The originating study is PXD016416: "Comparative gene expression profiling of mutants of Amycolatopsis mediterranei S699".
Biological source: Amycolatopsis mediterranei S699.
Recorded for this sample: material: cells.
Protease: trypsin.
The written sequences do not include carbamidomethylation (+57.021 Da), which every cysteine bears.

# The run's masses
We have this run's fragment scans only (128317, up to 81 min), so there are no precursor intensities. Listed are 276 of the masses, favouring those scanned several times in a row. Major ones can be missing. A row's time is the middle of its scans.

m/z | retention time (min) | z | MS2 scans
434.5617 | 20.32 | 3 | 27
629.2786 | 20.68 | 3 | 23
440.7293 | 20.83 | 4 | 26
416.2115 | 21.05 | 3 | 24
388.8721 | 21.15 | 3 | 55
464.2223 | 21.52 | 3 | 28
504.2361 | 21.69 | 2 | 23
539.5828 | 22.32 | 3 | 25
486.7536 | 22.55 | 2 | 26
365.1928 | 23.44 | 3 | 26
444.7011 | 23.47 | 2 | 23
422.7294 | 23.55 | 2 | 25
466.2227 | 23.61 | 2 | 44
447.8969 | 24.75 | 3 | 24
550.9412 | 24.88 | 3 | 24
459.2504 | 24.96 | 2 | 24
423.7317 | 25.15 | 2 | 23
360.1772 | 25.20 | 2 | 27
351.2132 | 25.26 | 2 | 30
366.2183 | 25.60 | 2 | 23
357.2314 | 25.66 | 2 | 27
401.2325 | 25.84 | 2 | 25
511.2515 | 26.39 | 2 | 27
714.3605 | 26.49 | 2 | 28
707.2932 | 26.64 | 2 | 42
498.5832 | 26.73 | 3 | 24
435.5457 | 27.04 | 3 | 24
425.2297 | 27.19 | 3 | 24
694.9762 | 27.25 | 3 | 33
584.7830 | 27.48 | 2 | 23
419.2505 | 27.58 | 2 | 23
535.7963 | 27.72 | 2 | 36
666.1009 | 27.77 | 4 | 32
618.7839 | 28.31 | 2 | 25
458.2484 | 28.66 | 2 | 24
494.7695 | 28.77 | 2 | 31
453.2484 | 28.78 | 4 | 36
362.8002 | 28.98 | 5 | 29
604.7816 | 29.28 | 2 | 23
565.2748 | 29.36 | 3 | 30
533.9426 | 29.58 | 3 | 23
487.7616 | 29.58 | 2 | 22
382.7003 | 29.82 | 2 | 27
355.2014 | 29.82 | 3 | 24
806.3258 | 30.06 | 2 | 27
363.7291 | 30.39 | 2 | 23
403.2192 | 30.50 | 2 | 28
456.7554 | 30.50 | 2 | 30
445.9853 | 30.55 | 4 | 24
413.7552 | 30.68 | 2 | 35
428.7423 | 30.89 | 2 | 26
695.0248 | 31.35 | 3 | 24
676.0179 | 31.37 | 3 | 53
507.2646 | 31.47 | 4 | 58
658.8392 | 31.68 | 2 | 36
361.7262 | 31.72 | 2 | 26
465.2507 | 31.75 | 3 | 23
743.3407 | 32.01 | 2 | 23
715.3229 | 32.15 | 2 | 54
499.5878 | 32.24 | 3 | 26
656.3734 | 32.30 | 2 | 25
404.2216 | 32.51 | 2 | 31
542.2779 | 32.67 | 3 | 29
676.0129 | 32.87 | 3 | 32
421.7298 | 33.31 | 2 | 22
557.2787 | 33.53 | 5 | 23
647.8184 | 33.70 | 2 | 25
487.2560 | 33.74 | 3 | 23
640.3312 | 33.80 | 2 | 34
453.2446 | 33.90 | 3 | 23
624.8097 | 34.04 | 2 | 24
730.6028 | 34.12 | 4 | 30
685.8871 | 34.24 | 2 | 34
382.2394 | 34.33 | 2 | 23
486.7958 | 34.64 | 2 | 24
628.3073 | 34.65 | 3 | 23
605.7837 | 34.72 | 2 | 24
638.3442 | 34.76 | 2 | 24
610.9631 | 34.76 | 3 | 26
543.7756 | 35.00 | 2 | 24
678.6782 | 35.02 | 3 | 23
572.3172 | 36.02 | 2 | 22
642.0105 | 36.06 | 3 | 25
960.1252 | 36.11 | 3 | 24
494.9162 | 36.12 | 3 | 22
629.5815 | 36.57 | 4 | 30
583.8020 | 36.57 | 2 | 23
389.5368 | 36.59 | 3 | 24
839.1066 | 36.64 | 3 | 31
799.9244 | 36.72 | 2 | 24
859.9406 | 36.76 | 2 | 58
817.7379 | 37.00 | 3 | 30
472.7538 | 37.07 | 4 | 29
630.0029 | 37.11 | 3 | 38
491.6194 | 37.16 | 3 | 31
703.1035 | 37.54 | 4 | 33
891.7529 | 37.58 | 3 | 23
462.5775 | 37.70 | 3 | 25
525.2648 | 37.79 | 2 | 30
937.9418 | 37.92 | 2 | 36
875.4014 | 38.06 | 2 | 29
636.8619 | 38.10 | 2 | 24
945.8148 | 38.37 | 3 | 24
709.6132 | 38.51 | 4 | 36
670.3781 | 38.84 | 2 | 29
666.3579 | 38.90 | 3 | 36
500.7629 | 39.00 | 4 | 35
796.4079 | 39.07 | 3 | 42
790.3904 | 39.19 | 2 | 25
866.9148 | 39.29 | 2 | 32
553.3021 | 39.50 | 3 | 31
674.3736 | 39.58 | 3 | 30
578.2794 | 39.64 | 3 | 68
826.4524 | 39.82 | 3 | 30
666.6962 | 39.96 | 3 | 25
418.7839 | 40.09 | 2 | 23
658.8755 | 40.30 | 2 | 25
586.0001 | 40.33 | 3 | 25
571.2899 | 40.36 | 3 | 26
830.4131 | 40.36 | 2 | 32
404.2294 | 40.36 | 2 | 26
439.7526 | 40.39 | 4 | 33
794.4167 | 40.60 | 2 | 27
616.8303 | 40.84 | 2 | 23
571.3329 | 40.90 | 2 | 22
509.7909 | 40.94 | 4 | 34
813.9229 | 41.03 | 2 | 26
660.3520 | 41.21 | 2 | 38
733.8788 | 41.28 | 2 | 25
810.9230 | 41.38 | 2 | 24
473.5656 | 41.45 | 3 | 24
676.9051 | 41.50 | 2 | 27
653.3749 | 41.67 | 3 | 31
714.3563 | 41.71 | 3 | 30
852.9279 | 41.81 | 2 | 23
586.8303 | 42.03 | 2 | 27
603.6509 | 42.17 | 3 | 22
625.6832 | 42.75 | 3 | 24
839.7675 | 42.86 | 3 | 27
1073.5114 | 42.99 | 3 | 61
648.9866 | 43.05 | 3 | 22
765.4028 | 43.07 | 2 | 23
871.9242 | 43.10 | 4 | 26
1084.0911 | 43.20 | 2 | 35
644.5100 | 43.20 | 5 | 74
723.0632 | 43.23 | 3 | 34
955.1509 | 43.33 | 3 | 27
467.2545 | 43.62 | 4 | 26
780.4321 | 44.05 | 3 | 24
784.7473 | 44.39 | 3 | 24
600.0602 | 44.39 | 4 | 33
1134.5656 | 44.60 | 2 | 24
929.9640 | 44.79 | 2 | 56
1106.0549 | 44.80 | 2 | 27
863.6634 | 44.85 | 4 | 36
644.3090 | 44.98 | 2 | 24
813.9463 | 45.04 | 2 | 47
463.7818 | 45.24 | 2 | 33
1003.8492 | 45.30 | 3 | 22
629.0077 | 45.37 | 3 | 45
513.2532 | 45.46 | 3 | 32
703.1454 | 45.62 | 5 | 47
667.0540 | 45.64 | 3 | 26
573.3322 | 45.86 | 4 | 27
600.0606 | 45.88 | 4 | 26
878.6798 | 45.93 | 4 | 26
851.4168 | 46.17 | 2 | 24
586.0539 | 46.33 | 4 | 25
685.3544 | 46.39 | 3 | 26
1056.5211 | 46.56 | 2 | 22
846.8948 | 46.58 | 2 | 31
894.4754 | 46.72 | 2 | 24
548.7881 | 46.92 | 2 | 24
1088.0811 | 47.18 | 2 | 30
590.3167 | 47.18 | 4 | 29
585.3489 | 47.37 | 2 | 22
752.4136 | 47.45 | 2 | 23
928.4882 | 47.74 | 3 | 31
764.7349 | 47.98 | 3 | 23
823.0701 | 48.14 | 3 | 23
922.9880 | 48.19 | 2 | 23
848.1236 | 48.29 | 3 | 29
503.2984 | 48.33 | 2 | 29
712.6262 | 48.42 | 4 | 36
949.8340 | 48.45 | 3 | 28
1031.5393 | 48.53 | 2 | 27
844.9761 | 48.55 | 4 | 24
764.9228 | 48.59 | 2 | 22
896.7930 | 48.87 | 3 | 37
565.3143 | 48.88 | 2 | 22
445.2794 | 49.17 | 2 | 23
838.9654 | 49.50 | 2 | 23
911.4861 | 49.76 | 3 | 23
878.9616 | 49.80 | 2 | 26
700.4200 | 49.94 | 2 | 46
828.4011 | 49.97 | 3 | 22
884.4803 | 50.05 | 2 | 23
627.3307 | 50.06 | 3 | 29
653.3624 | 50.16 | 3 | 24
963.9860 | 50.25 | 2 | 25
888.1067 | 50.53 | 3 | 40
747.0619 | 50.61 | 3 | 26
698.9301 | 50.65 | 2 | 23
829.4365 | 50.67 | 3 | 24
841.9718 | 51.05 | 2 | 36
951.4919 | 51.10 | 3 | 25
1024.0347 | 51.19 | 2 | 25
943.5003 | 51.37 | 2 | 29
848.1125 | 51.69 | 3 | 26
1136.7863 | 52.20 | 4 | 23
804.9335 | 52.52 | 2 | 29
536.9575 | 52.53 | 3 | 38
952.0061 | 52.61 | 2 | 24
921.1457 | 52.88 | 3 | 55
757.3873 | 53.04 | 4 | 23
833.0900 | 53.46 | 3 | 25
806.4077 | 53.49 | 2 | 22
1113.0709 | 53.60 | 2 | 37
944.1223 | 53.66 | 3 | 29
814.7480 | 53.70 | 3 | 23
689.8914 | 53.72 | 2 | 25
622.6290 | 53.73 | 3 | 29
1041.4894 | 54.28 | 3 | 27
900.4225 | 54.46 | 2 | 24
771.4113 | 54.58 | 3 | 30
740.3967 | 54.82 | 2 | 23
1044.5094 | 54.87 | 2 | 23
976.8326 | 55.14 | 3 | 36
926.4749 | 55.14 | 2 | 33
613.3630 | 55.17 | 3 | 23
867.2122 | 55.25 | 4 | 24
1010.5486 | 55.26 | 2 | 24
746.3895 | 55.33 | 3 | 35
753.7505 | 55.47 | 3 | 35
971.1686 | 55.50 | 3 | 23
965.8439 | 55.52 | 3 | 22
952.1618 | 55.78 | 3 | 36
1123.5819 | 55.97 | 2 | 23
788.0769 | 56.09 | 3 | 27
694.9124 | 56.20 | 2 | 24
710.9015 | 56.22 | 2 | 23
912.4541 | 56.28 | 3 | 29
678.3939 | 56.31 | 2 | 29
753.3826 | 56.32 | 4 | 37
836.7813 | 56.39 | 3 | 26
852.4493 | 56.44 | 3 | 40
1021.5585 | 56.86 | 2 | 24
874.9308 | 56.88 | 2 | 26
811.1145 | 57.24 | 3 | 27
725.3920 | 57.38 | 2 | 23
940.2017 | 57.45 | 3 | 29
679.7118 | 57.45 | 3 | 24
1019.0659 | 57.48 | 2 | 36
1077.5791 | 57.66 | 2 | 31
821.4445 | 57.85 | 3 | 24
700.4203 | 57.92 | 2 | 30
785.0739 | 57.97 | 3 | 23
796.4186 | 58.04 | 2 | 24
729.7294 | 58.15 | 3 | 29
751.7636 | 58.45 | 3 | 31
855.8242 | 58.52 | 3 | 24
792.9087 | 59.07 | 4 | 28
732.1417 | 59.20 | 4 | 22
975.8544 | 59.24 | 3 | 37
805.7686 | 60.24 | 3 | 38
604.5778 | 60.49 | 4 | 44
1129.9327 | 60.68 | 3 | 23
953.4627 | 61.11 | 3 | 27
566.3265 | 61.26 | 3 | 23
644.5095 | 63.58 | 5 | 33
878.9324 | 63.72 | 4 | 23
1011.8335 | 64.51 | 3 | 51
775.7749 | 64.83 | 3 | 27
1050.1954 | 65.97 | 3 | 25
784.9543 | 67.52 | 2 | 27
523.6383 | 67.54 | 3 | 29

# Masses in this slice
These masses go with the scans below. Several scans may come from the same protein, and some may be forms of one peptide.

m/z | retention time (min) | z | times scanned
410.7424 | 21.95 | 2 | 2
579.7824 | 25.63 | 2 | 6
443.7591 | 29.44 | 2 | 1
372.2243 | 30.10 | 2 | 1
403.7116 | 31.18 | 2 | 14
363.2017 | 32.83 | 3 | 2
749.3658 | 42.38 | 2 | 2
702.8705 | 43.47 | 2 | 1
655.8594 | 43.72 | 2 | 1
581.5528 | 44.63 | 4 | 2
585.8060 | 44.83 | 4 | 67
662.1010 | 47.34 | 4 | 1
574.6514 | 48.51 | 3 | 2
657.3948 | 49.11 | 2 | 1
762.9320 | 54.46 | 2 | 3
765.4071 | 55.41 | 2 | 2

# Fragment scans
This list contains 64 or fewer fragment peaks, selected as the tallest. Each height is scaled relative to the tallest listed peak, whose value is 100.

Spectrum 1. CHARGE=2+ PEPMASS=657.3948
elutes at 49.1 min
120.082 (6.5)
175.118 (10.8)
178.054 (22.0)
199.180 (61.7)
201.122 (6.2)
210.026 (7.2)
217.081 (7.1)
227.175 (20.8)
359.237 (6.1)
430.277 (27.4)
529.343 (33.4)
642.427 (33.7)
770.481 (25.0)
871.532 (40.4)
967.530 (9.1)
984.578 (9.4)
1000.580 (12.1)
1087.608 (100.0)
Best candidate: LLSETQLVAALR (0.99)
Fragment matches:
- 1087.608: y10
- 199.180: a2
- 871.532: y8
- 642.427: y6
- 529.343: y5
- 430.277: y4
- 770.481: y7
- 227.175: b2
- 1000.580: y9
- 175.118: y1
- 217.081: internal SE
- 201.122: internal LS
- 359.237: y3

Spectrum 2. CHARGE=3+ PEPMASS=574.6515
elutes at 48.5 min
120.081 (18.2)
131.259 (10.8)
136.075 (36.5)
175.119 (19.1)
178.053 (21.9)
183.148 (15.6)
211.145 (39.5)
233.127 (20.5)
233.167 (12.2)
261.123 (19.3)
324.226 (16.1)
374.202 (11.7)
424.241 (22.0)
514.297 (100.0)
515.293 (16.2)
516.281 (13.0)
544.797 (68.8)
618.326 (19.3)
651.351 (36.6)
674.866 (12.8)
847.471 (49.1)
Best candidate: YPLLFGPSPVHPLER (0.99)
Fragment matches:
- 514.297: y4
- 544.797: y10++
- 847.471: y7
- 211.145: internal PL
- 651.351: y5
- 136.075: immonium Y
- 424.241: y7++
- 233.127: a2
- 618.326: y11++
- 261.123: b2
- 175.119: y1
- 120.081: immonium F
- 324.226: internal PLL
- 183.148: internal PL-CO
- 516.281: y9++
- 674.866: y12++
- 374.202: b3

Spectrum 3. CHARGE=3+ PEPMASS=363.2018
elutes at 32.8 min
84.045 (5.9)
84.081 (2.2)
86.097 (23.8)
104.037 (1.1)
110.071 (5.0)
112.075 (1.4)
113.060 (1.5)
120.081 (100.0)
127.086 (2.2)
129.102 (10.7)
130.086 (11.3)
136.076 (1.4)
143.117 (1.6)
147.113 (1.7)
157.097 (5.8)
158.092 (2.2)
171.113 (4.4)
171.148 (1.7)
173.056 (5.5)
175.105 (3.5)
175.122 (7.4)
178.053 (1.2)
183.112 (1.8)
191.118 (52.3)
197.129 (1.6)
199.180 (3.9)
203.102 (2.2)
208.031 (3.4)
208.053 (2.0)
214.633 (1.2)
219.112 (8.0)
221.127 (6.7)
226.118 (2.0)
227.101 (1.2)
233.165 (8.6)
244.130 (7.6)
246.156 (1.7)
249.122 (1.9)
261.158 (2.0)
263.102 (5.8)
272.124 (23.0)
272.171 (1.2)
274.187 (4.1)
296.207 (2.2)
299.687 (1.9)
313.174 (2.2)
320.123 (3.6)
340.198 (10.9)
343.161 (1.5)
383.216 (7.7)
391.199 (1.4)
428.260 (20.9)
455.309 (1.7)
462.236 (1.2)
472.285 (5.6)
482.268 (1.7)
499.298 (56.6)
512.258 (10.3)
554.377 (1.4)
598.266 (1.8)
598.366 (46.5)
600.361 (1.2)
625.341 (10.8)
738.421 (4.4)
Best candidate: TTFLIEHAR (0.99)
Fragment matches:
- 120.081: immonium F
- 86.097: immonium L/I
- 625.341: y5
- 512.258: y4
- 383.216: y3
- 175.122: y1
- 84.045: immonium E-H2O
- 110.071: immonium H
- 738.421: y6
- 175.105: a2
- 313.174: y5++
- 158.092: y1-NH3
- 203.102: b2
- 246.156: y2

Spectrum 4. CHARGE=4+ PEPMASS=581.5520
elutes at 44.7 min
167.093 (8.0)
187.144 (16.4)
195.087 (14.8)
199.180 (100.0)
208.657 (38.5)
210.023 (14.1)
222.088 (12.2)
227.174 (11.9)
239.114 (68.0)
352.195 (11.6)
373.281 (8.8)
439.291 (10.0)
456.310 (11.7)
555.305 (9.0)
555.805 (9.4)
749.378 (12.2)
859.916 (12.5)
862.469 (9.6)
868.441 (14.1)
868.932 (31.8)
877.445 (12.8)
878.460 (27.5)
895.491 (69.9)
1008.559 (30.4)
Best candidate: no peptide assigned

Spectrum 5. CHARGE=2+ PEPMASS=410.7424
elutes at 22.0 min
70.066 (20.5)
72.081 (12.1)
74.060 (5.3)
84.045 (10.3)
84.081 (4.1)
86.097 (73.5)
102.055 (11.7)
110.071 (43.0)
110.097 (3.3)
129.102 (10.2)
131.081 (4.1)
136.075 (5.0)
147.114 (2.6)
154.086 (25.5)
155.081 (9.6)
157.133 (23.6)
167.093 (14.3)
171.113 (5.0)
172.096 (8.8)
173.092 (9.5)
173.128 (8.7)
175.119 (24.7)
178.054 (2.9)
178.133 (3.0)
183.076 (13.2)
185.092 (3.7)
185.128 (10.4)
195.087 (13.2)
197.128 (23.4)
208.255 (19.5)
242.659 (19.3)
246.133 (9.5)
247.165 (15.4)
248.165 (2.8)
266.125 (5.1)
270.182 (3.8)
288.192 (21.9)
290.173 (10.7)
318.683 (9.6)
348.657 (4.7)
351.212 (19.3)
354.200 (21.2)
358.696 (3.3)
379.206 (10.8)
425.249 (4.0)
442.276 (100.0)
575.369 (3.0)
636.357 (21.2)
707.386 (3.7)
Best candidate: LAGHPAVR (0.98)
Fragment matches:
- 442.276: y4
- 86.097: immonium L/I
- 110.071: immonium H
- 175.119: y1
- 157.133: a2
- 636.357: y6
- 354.200: y7++
- 70.066: immonium P
- 351.212: a4
- 167.093: internal GH-CO
- 195.087: internal GH
- 72.081: immonium V
- 379.206: b4
- 290.173: y5++
- 185.128: b2
- 318.683: y6++
- 266.125: internal AGH
- 171.113: internal AV
- 425.249: y4-NH3
- 707.386: y7

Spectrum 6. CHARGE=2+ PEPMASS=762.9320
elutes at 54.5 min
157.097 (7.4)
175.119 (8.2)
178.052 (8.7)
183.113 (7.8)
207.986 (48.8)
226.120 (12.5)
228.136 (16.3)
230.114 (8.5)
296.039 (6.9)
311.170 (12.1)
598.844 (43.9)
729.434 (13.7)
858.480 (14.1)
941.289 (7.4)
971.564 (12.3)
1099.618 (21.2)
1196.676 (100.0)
Best candidate: VGATPGALEAWLALR (0.99)
Fragment matches:
- 1196.676: y11
- 598.844: y11++
- 1099.618: y10
- 228.136: b3
- 858.480: y7
- 729.434: y6
- 226.120: internal PGA
- 971.564: y8
- 311.170: b4-H2O
- 230.114: internal GAT
- 175.119: y1
- 157.097: b2

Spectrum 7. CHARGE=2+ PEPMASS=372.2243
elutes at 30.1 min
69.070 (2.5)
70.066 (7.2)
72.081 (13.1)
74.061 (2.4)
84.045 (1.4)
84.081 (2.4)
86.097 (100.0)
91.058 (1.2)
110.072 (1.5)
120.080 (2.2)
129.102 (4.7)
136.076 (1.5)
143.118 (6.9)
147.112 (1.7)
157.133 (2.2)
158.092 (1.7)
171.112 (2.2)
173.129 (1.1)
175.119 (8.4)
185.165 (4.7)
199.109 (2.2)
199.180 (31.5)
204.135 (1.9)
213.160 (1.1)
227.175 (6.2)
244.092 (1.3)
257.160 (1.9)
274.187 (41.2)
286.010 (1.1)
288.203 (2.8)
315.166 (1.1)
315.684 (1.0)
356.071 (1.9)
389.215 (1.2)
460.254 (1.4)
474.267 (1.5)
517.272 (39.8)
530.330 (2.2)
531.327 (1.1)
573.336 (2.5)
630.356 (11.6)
Best candidate: ILGADVR (0.99)
Fragment matches:
- 86.097: immonium L/I
- 274.187: y2
- 517.272: y5
- 199.180: a2
- 72.081: immonium V
- 630.356: y6
- 175.119: y1
- 143.118: internal LG-CO
- 227.175: b2
- 171.112: internal LG
- 257.160: y2-NH3
- 158.092: y1-NH3
- 460.254: y4
- 244.092: internal GAD
- 389.215: y3
- 315.684: y6++

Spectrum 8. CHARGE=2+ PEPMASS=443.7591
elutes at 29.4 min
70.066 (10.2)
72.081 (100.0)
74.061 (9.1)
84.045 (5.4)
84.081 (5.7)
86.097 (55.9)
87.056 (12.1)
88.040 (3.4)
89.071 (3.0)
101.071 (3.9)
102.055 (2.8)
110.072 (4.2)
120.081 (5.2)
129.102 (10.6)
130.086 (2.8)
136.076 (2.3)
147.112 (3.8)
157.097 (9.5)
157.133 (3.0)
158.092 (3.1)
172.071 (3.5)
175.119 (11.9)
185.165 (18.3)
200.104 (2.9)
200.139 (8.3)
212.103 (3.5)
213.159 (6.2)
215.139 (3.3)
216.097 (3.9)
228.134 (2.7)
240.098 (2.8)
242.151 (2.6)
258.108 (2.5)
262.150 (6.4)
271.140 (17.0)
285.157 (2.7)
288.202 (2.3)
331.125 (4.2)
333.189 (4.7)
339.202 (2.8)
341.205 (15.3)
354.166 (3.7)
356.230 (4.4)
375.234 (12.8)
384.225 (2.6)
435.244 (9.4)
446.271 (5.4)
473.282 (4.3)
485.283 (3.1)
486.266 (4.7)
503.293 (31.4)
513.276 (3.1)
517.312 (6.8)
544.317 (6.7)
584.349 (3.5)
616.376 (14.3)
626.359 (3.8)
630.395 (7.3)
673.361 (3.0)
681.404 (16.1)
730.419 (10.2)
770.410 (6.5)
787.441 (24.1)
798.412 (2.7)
Best candidate: VGNIQLSR (0.99)
Fragment matches:
- 72.081: immonium V
- 86.097: immonium L/I
- 503.293: y4
- 787.441: y7
- 271.140: b3
- 616.376: y5
- 375.234: y3
- 87.056: immonium N
- 175.119: y1
- 129.102: a2
- 730.419: y6
- 157.097: b2
- 435.244: prec-NH3++
- 200.139: internal NI-CO
- 770.410: y7-NH3
- 262.150: y2
- 84.045: immonium Q-NH3
- 486.266: y4-NH3
- 356.230: a4
- 101.071: immonium Q
- 172.071: internal GN
- 485.283: y4-H2O
- 158.092: y1-NH3
- 285.157: internal GNI
- 228.134: internal NI
- 242.151: internal IQ
- 384.225: b4

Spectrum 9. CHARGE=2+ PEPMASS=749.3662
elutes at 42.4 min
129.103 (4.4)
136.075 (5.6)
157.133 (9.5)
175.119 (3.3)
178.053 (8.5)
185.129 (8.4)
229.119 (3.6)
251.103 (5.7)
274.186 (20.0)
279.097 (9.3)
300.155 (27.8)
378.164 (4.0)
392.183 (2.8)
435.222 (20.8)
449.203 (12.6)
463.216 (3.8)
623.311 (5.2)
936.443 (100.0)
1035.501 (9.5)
Best candidate: ALDYVPTDAYDVR (0.99)
Fragment matches:
- 936.443: y8
- 300.155: b3
- 435.222: a4
- 274.186: y2
- 449.203: internal AYDV
- 157.133: a2
- 1035.501: y9
- 279.097: internal DY
- 185.129: b2
- 251.103: internal DY-CO
- 136.075: immonium Y
- 623.311: y5
- 378.164: internal DYV
- 463.216: b4
- 229.119: internal LD
- 175.119: y1
- 392.183: internal LDY

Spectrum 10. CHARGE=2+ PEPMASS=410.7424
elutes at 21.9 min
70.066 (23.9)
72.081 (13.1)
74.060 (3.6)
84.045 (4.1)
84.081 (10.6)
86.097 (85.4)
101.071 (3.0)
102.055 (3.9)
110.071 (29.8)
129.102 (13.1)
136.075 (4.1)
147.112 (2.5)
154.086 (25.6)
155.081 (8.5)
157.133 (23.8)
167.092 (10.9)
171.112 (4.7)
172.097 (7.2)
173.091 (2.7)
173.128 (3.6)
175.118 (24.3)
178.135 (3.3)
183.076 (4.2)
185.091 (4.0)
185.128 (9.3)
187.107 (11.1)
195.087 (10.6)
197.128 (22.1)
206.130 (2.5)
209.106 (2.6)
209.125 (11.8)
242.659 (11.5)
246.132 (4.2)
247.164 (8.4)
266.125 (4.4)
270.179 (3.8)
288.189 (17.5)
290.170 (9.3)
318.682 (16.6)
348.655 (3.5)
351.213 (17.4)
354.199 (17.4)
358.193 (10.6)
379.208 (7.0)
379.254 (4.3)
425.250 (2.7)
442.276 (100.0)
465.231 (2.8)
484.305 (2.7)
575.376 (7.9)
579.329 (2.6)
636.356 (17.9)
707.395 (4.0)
Same precursor as scan 5 and at about the same time. The peaks in common include that scan's b4, y1, y4, y5++, y6, y6++, y7 and y7++.
Best candidate: LAGHPAVR (0.99)
Fragment matches:
- 442.276: y4
- 86.097: immonium L/I
- 110.071: immonium H
- 175.118: y1
- 70.066: immonium P
- 157.133: a2
- 636.356: y6
- 354.199: y7++
- 351.213: a4
- 318.682: y6++
- 72.081: immonium V
- 167.092: internal GH-CO
- 195.087: internal GH
- 185.128: b2
- 290.170: y5++
- 379.208: b4
- 171.112: internal AV
- 266.125: internal AGH
- 707.395: y7
- 425.250: y4-NH3
- 579.329: y5

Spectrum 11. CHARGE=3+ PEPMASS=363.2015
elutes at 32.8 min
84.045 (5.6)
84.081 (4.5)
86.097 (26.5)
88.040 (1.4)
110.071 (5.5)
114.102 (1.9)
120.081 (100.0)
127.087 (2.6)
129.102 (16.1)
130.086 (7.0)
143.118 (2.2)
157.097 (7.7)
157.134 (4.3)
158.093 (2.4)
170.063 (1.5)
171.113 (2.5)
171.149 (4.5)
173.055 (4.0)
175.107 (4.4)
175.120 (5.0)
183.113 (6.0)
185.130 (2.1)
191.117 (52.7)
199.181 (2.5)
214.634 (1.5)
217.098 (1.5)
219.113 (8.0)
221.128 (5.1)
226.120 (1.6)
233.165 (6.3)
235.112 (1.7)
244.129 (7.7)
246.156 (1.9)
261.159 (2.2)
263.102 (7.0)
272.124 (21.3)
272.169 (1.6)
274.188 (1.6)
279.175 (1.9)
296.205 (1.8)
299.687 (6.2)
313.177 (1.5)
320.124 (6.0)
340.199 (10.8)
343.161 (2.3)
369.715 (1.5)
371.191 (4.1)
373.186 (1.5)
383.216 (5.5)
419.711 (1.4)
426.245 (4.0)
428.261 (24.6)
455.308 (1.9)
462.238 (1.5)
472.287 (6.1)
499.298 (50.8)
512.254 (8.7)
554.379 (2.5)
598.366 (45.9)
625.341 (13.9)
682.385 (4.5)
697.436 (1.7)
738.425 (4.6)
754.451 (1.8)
The same precursor as scan 3 and at about the same time. Shared peaks include scan 3's y1, y2, y3, y4, y5, y5++ and y6.
Best candidate: TTFLIEHAR (0.99)
Fragment matches:
- 120.081: immonium F
- 86.097: immonium L/I
- 625.341: y5
- 512.254: y4
- 84.045: immonium E-H2O
- 383.216: y3
- 110.071: immonium H
- 175.120: y1
- 738.425: y6
- 175.107: a2
- 158.093: y1-NH3
- 246.156: y2
- 313.177: y5++
- 369.715: y6++

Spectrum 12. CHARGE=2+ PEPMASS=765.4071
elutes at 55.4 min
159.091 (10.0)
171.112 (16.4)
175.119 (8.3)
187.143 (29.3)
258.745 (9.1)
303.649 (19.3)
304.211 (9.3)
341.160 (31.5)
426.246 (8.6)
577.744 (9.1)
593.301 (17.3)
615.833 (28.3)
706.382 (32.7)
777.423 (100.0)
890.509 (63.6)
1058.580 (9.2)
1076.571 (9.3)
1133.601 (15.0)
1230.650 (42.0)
Best candidate: LGEPGWIALAEFAR (0.99)
Fragment matches:
- 777.423: y7
- 890.509: y8
- 1230.650: y11
- 706.382: y6
- 341.160: internal PGW
- 615.833: y11++
- 593.301: y5
- 171.112: b2
- 1133.601: y10
- 159.091: immonium W
- 1076.571: y9
- 1058.580: y9-H2O
- 175.119: y1

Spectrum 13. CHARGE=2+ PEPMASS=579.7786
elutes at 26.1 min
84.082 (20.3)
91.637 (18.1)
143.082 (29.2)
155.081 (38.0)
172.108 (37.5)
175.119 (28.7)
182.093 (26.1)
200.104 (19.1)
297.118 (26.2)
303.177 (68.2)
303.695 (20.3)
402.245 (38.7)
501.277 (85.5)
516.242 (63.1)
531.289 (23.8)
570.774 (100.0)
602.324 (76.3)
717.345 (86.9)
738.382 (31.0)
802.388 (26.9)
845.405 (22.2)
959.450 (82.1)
Best candidate: QANQDAEVGAR (0.99)
Fragment matches:
- 570.774: prec-H2O++
- 717.345: y7
- 959.450: y9
- 602.324: y6
- 303.177: y3
- 402.245: y4
- 172.108: a2
- 175.119: y1
- 297.118: b3-NH3
- 182.093: b2-H2O
- 531.289: y5
- 845.405: y8
- 200.104: b2

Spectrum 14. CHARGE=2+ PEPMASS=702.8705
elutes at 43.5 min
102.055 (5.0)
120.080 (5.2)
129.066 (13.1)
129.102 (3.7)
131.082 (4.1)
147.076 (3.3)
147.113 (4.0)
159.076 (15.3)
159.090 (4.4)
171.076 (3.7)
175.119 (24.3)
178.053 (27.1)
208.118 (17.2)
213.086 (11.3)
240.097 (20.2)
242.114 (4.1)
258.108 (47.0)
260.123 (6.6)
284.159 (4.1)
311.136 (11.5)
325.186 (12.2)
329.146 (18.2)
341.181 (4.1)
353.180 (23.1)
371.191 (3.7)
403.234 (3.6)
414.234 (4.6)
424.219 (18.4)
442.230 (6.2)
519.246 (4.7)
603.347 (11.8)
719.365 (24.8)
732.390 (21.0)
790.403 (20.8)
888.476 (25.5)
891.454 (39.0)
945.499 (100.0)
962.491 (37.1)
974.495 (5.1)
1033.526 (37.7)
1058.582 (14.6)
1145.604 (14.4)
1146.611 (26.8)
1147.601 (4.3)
Best candidate: SATSLGGVESLVER (0.99)
Fragment matches:
- 945.499: y9
- 888.476: y8
- 175.119: y1
- 732.390: y6
- 329.146: b4-H2O
- 159.076: b2
- 1058.582: y10
- 1145.604: y11
- 603.347: y5
- 260.123: b3
- 442.230: b5-H2O
- 102.055: immonium E
- 242.114: b3-H2O
- 131.082: a2
- 403.234: y3

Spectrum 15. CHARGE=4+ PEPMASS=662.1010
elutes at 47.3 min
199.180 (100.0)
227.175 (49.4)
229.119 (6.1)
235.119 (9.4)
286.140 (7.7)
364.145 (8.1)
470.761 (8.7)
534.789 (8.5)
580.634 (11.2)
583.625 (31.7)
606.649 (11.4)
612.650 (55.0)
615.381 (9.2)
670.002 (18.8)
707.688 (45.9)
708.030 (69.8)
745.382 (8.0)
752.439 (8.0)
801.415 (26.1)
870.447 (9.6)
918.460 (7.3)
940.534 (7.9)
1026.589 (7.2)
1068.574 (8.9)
Best candidate: not identified

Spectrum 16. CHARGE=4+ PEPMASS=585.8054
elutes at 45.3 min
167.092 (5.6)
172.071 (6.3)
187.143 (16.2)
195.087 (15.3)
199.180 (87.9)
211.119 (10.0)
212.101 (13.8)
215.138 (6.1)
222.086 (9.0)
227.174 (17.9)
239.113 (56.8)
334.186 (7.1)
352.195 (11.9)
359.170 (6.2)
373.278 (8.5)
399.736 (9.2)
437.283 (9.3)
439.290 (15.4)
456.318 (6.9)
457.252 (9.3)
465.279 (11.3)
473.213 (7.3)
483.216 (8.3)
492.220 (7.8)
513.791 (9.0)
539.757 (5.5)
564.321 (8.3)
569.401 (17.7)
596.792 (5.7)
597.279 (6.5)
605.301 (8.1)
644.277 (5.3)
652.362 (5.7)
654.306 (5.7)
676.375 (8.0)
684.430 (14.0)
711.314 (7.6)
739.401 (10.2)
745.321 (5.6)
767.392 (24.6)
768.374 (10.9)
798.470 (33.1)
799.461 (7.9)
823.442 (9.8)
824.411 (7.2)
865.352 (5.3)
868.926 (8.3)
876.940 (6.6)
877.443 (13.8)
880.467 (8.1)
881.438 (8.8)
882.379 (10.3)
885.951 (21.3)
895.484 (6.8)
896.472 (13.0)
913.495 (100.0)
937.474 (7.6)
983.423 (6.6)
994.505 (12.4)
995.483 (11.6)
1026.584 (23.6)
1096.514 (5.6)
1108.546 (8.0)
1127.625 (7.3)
Best candidate: not identified

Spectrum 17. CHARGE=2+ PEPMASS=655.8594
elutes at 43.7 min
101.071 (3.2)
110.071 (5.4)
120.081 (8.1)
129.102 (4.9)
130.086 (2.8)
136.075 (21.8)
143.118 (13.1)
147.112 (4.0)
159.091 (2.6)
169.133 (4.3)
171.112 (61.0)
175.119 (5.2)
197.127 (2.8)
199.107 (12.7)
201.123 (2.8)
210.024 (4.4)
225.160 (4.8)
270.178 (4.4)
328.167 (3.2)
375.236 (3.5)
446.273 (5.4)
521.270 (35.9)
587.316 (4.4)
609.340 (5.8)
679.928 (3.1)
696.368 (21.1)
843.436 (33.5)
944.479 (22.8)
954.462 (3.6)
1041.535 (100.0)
Best candidate: VAVPTFSYAVTR (0.99)
Fragment matches:
- 1041.535: y9
- 171.112: b2
- 521.270: y9++
- 843.436: y7
- 944.479: y8
- 136.075: immonium Y
- 696.368: y6
- 143.118: a2
- 199.107: internal PT
- 120.081: immonium F
- 609.340: y5
- 446.273: y4
- 175.119: y1
- 270.178: b3
- 169.133: internal VP-CO
- 375.236: y3
- 201.123: internal VT
- 197.127: internal VP

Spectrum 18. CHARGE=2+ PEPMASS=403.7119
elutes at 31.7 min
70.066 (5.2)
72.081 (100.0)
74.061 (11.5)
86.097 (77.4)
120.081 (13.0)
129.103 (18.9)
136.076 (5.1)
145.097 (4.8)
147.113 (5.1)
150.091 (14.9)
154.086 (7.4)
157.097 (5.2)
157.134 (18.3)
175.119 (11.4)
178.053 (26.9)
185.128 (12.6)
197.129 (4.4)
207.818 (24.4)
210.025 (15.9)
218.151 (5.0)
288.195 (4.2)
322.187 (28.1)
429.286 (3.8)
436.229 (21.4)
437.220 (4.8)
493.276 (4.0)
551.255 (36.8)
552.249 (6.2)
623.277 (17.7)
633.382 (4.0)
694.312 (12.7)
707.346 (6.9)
Best candidate: no peptide assigned

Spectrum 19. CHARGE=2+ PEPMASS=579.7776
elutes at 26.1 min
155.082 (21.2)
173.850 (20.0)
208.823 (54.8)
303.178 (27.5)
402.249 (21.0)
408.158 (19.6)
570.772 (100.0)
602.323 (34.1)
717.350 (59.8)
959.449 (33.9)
The same precursor as scan 13 and at about the same time. Shared peaks include scan 13's y3, y4, y6, y7 and y9.
Best candidate: QANQDAEVGAR (0.99)
Fragment matches:
- 570.772: prec-H2O++
- 717.350: y7
- 602.323: y6
- 959.449: y9
- 303.178: y3
- 402.249: y4

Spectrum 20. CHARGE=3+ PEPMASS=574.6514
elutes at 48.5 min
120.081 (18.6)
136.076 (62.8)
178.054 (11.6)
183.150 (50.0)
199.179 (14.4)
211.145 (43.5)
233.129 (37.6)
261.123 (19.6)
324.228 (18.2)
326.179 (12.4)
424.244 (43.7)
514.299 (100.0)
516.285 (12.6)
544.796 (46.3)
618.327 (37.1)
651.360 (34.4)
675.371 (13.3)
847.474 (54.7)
The same precursor as scan 2 and at about the same time. Recurring here: that scan's b2, y4, y5, y7, y7++, y9++, y10++ and y11++.
Best candidate: YPLLFGPSPVHPLER (0.99)
Fragment matches:
- 514.299: y4
- 136.076: immonium Y
- 847.474: y7
- 183.150: internal PL-CO
- 544.796: y10++
- 424.244: y7++
- 211.145: internal PL
- 233.129: a2
- 618.327: y11++
- 651.360: y5
- 261.123: b2
- 120.081: immonium F
- 324.228: internal PLL
- 516.285: y9++
- 326.179: y5++

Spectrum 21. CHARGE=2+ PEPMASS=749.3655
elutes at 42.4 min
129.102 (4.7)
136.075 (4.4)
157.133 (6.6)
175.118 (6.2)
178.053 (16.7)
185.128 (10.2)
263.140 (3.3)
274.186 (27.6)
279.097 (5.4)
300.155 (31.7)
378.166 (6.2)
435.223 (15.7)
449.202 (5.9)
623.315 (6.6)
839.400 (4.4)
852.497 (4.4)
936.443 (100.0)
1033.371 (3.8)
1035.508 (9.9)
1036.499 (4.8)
Same precursor as scan 9 and at about the same time. The peaks in common include scan 9's b2, b3, y1, y2, y5, y8 and y9.
Best candidate: ALDYVPTDAYDVR (0.99)
Fragment matches:
- 936.443: y8
- 300.155: b3
- 274.186: y2
- 185.128: b2
- 1035.508: y9
- 623.315: y5
- 157.133: a2
- 175.118: y1
- 378.166: internal DYV
- 449.202: internal AYDV
- 279.097: internal DY
- 136.075: immonium Y
- 263.140: internal YV

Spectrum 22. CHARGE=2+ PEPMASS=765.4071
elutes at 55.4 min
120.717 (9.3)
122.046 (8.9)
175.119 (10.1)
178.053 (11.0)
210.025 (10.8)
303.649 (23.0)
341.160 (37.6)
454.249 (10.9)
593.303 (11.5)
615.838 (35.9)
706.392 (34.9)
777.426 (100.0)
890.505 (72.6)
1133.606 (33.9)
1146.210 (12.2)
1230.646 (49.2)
Same precursor as scan 12 and at about the same time. Shared peaks include scan 12's y1, y5, y6, y7, y8, y10, y11 and y11++.
Best candidate: LGEPGWIALAEFAR (0.99)
Fragment matches:
- 777.426: y7
- 890.505: y8
- 1230.646: y11
- 341.160: internal PGW
- 615.838: y11++
- 706.392: y6
- 1133.606: y10
- 593.303: y5
- 175.119: y1

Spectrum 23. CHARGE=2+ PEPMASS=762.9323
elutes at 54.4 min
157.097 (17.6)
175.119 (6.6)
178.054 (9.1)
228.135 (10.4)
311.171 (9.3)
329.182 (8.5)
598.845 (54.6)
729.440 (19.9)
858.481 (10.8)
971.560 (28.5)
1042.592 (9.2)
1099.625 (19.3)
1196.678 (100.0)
The same precursor as scan 6 and at about the same time. Recurring here: scan 6's b3, y1, y6, y7, y8, y10, y11 and y11++.
Best candidate: VGATPGALEAWLALR (0.99)
Fragment matches:
- 1196.678: y11
- 598.845: y11++
- 971.560: y8
- 729.440: y6
- 1099.625: y10
- 157.097: b2
- 858.481: y7
- 228.135: b3
- 311.171: b4-H2O
- 329.182: b4
- 175.119: y1

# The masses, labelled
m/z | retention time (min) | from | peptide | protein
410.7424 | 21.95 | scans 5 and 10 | LAGHPAVR | Cystathionine gamma-synthase (A0A9R0NQ51)
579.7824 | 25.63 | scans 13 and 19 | QANQDAEVGAR | XRE family transcriptional regulator (A0A9R0U489)
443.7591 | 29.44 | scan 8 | VGNIQLSR | 1-aminocyclopropane-1-carboxylate deaminase (A0A9R0P1R1)
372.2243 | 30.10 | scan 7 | ILGADVR | 1-aminocyclopropane-1-carboxylate deaminase (A0A9R0P1R1)
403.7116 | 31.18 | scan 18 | unassigned | -
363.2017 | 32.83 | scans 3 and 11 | TTFLIEHAR | XRE family transcriptional regulator (A0A9R0U489)
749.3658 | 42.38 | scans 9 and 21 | ALDYVPTDAYDVR | XRE family transcriptional regulator (A0A9R0U489)
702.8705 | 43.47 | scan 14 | SATSLGGVESLVER | Cystathionine gamma-synthase (A0A9R0NQ51)
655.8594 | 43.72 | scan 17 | VAVPTFSYAVTR | Cystathionine gamma-synthase (A0A9R0NQ51)
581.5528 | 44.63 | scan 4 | unassigned | -
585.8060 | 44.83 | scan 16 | unassigned | -
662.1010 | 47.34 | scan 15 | unassigned | -
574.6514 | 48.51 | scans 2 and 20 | YPLLFGPSPVHPLER | 1-aminocyclopropane-1-carboxylate deaminase (A0A9R0P1R1)
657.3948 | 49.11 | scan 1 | LLSETQLVAALR | XRE family transcriptional regulator (A0A9R0U489)
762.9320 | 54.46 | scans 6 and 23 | VGATPGALEAWLALR | Cystathionine gamma-synthase (A0A9R0NQ51)
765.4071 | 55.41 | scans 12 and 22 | LGEPGWIALAEFAR | XRE family transcriptional regulator (A0A9R0U489)

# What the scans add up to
- Scans 1, 3, 9, 11, 12, 13, 19, 21 and 22: 5 peptides of XRE family transcriptional regulator (RAM_00095, A0A9R0U489). These scans cover residues 104-126, 181-194, 214-226 and 309-317 of its 383 residues.
- Scans 2, 7, 8 and 20: 3 peptides of 1-aminocyclopropane-1-carboxylate deaminase (RAM_31065, A0A9R0P1R1). These scans cover residues 9-23 and 112-126 of its 331 residues.
- Scans 5, 6, 10, 14, 17 and 23: 4 peptides of Cystathionine gamma-synthase (RAM_00310, A0A9R0NQ51). These scans cover residues 88-99, 219-233, 256-263 and 296-309 of its 346 residues.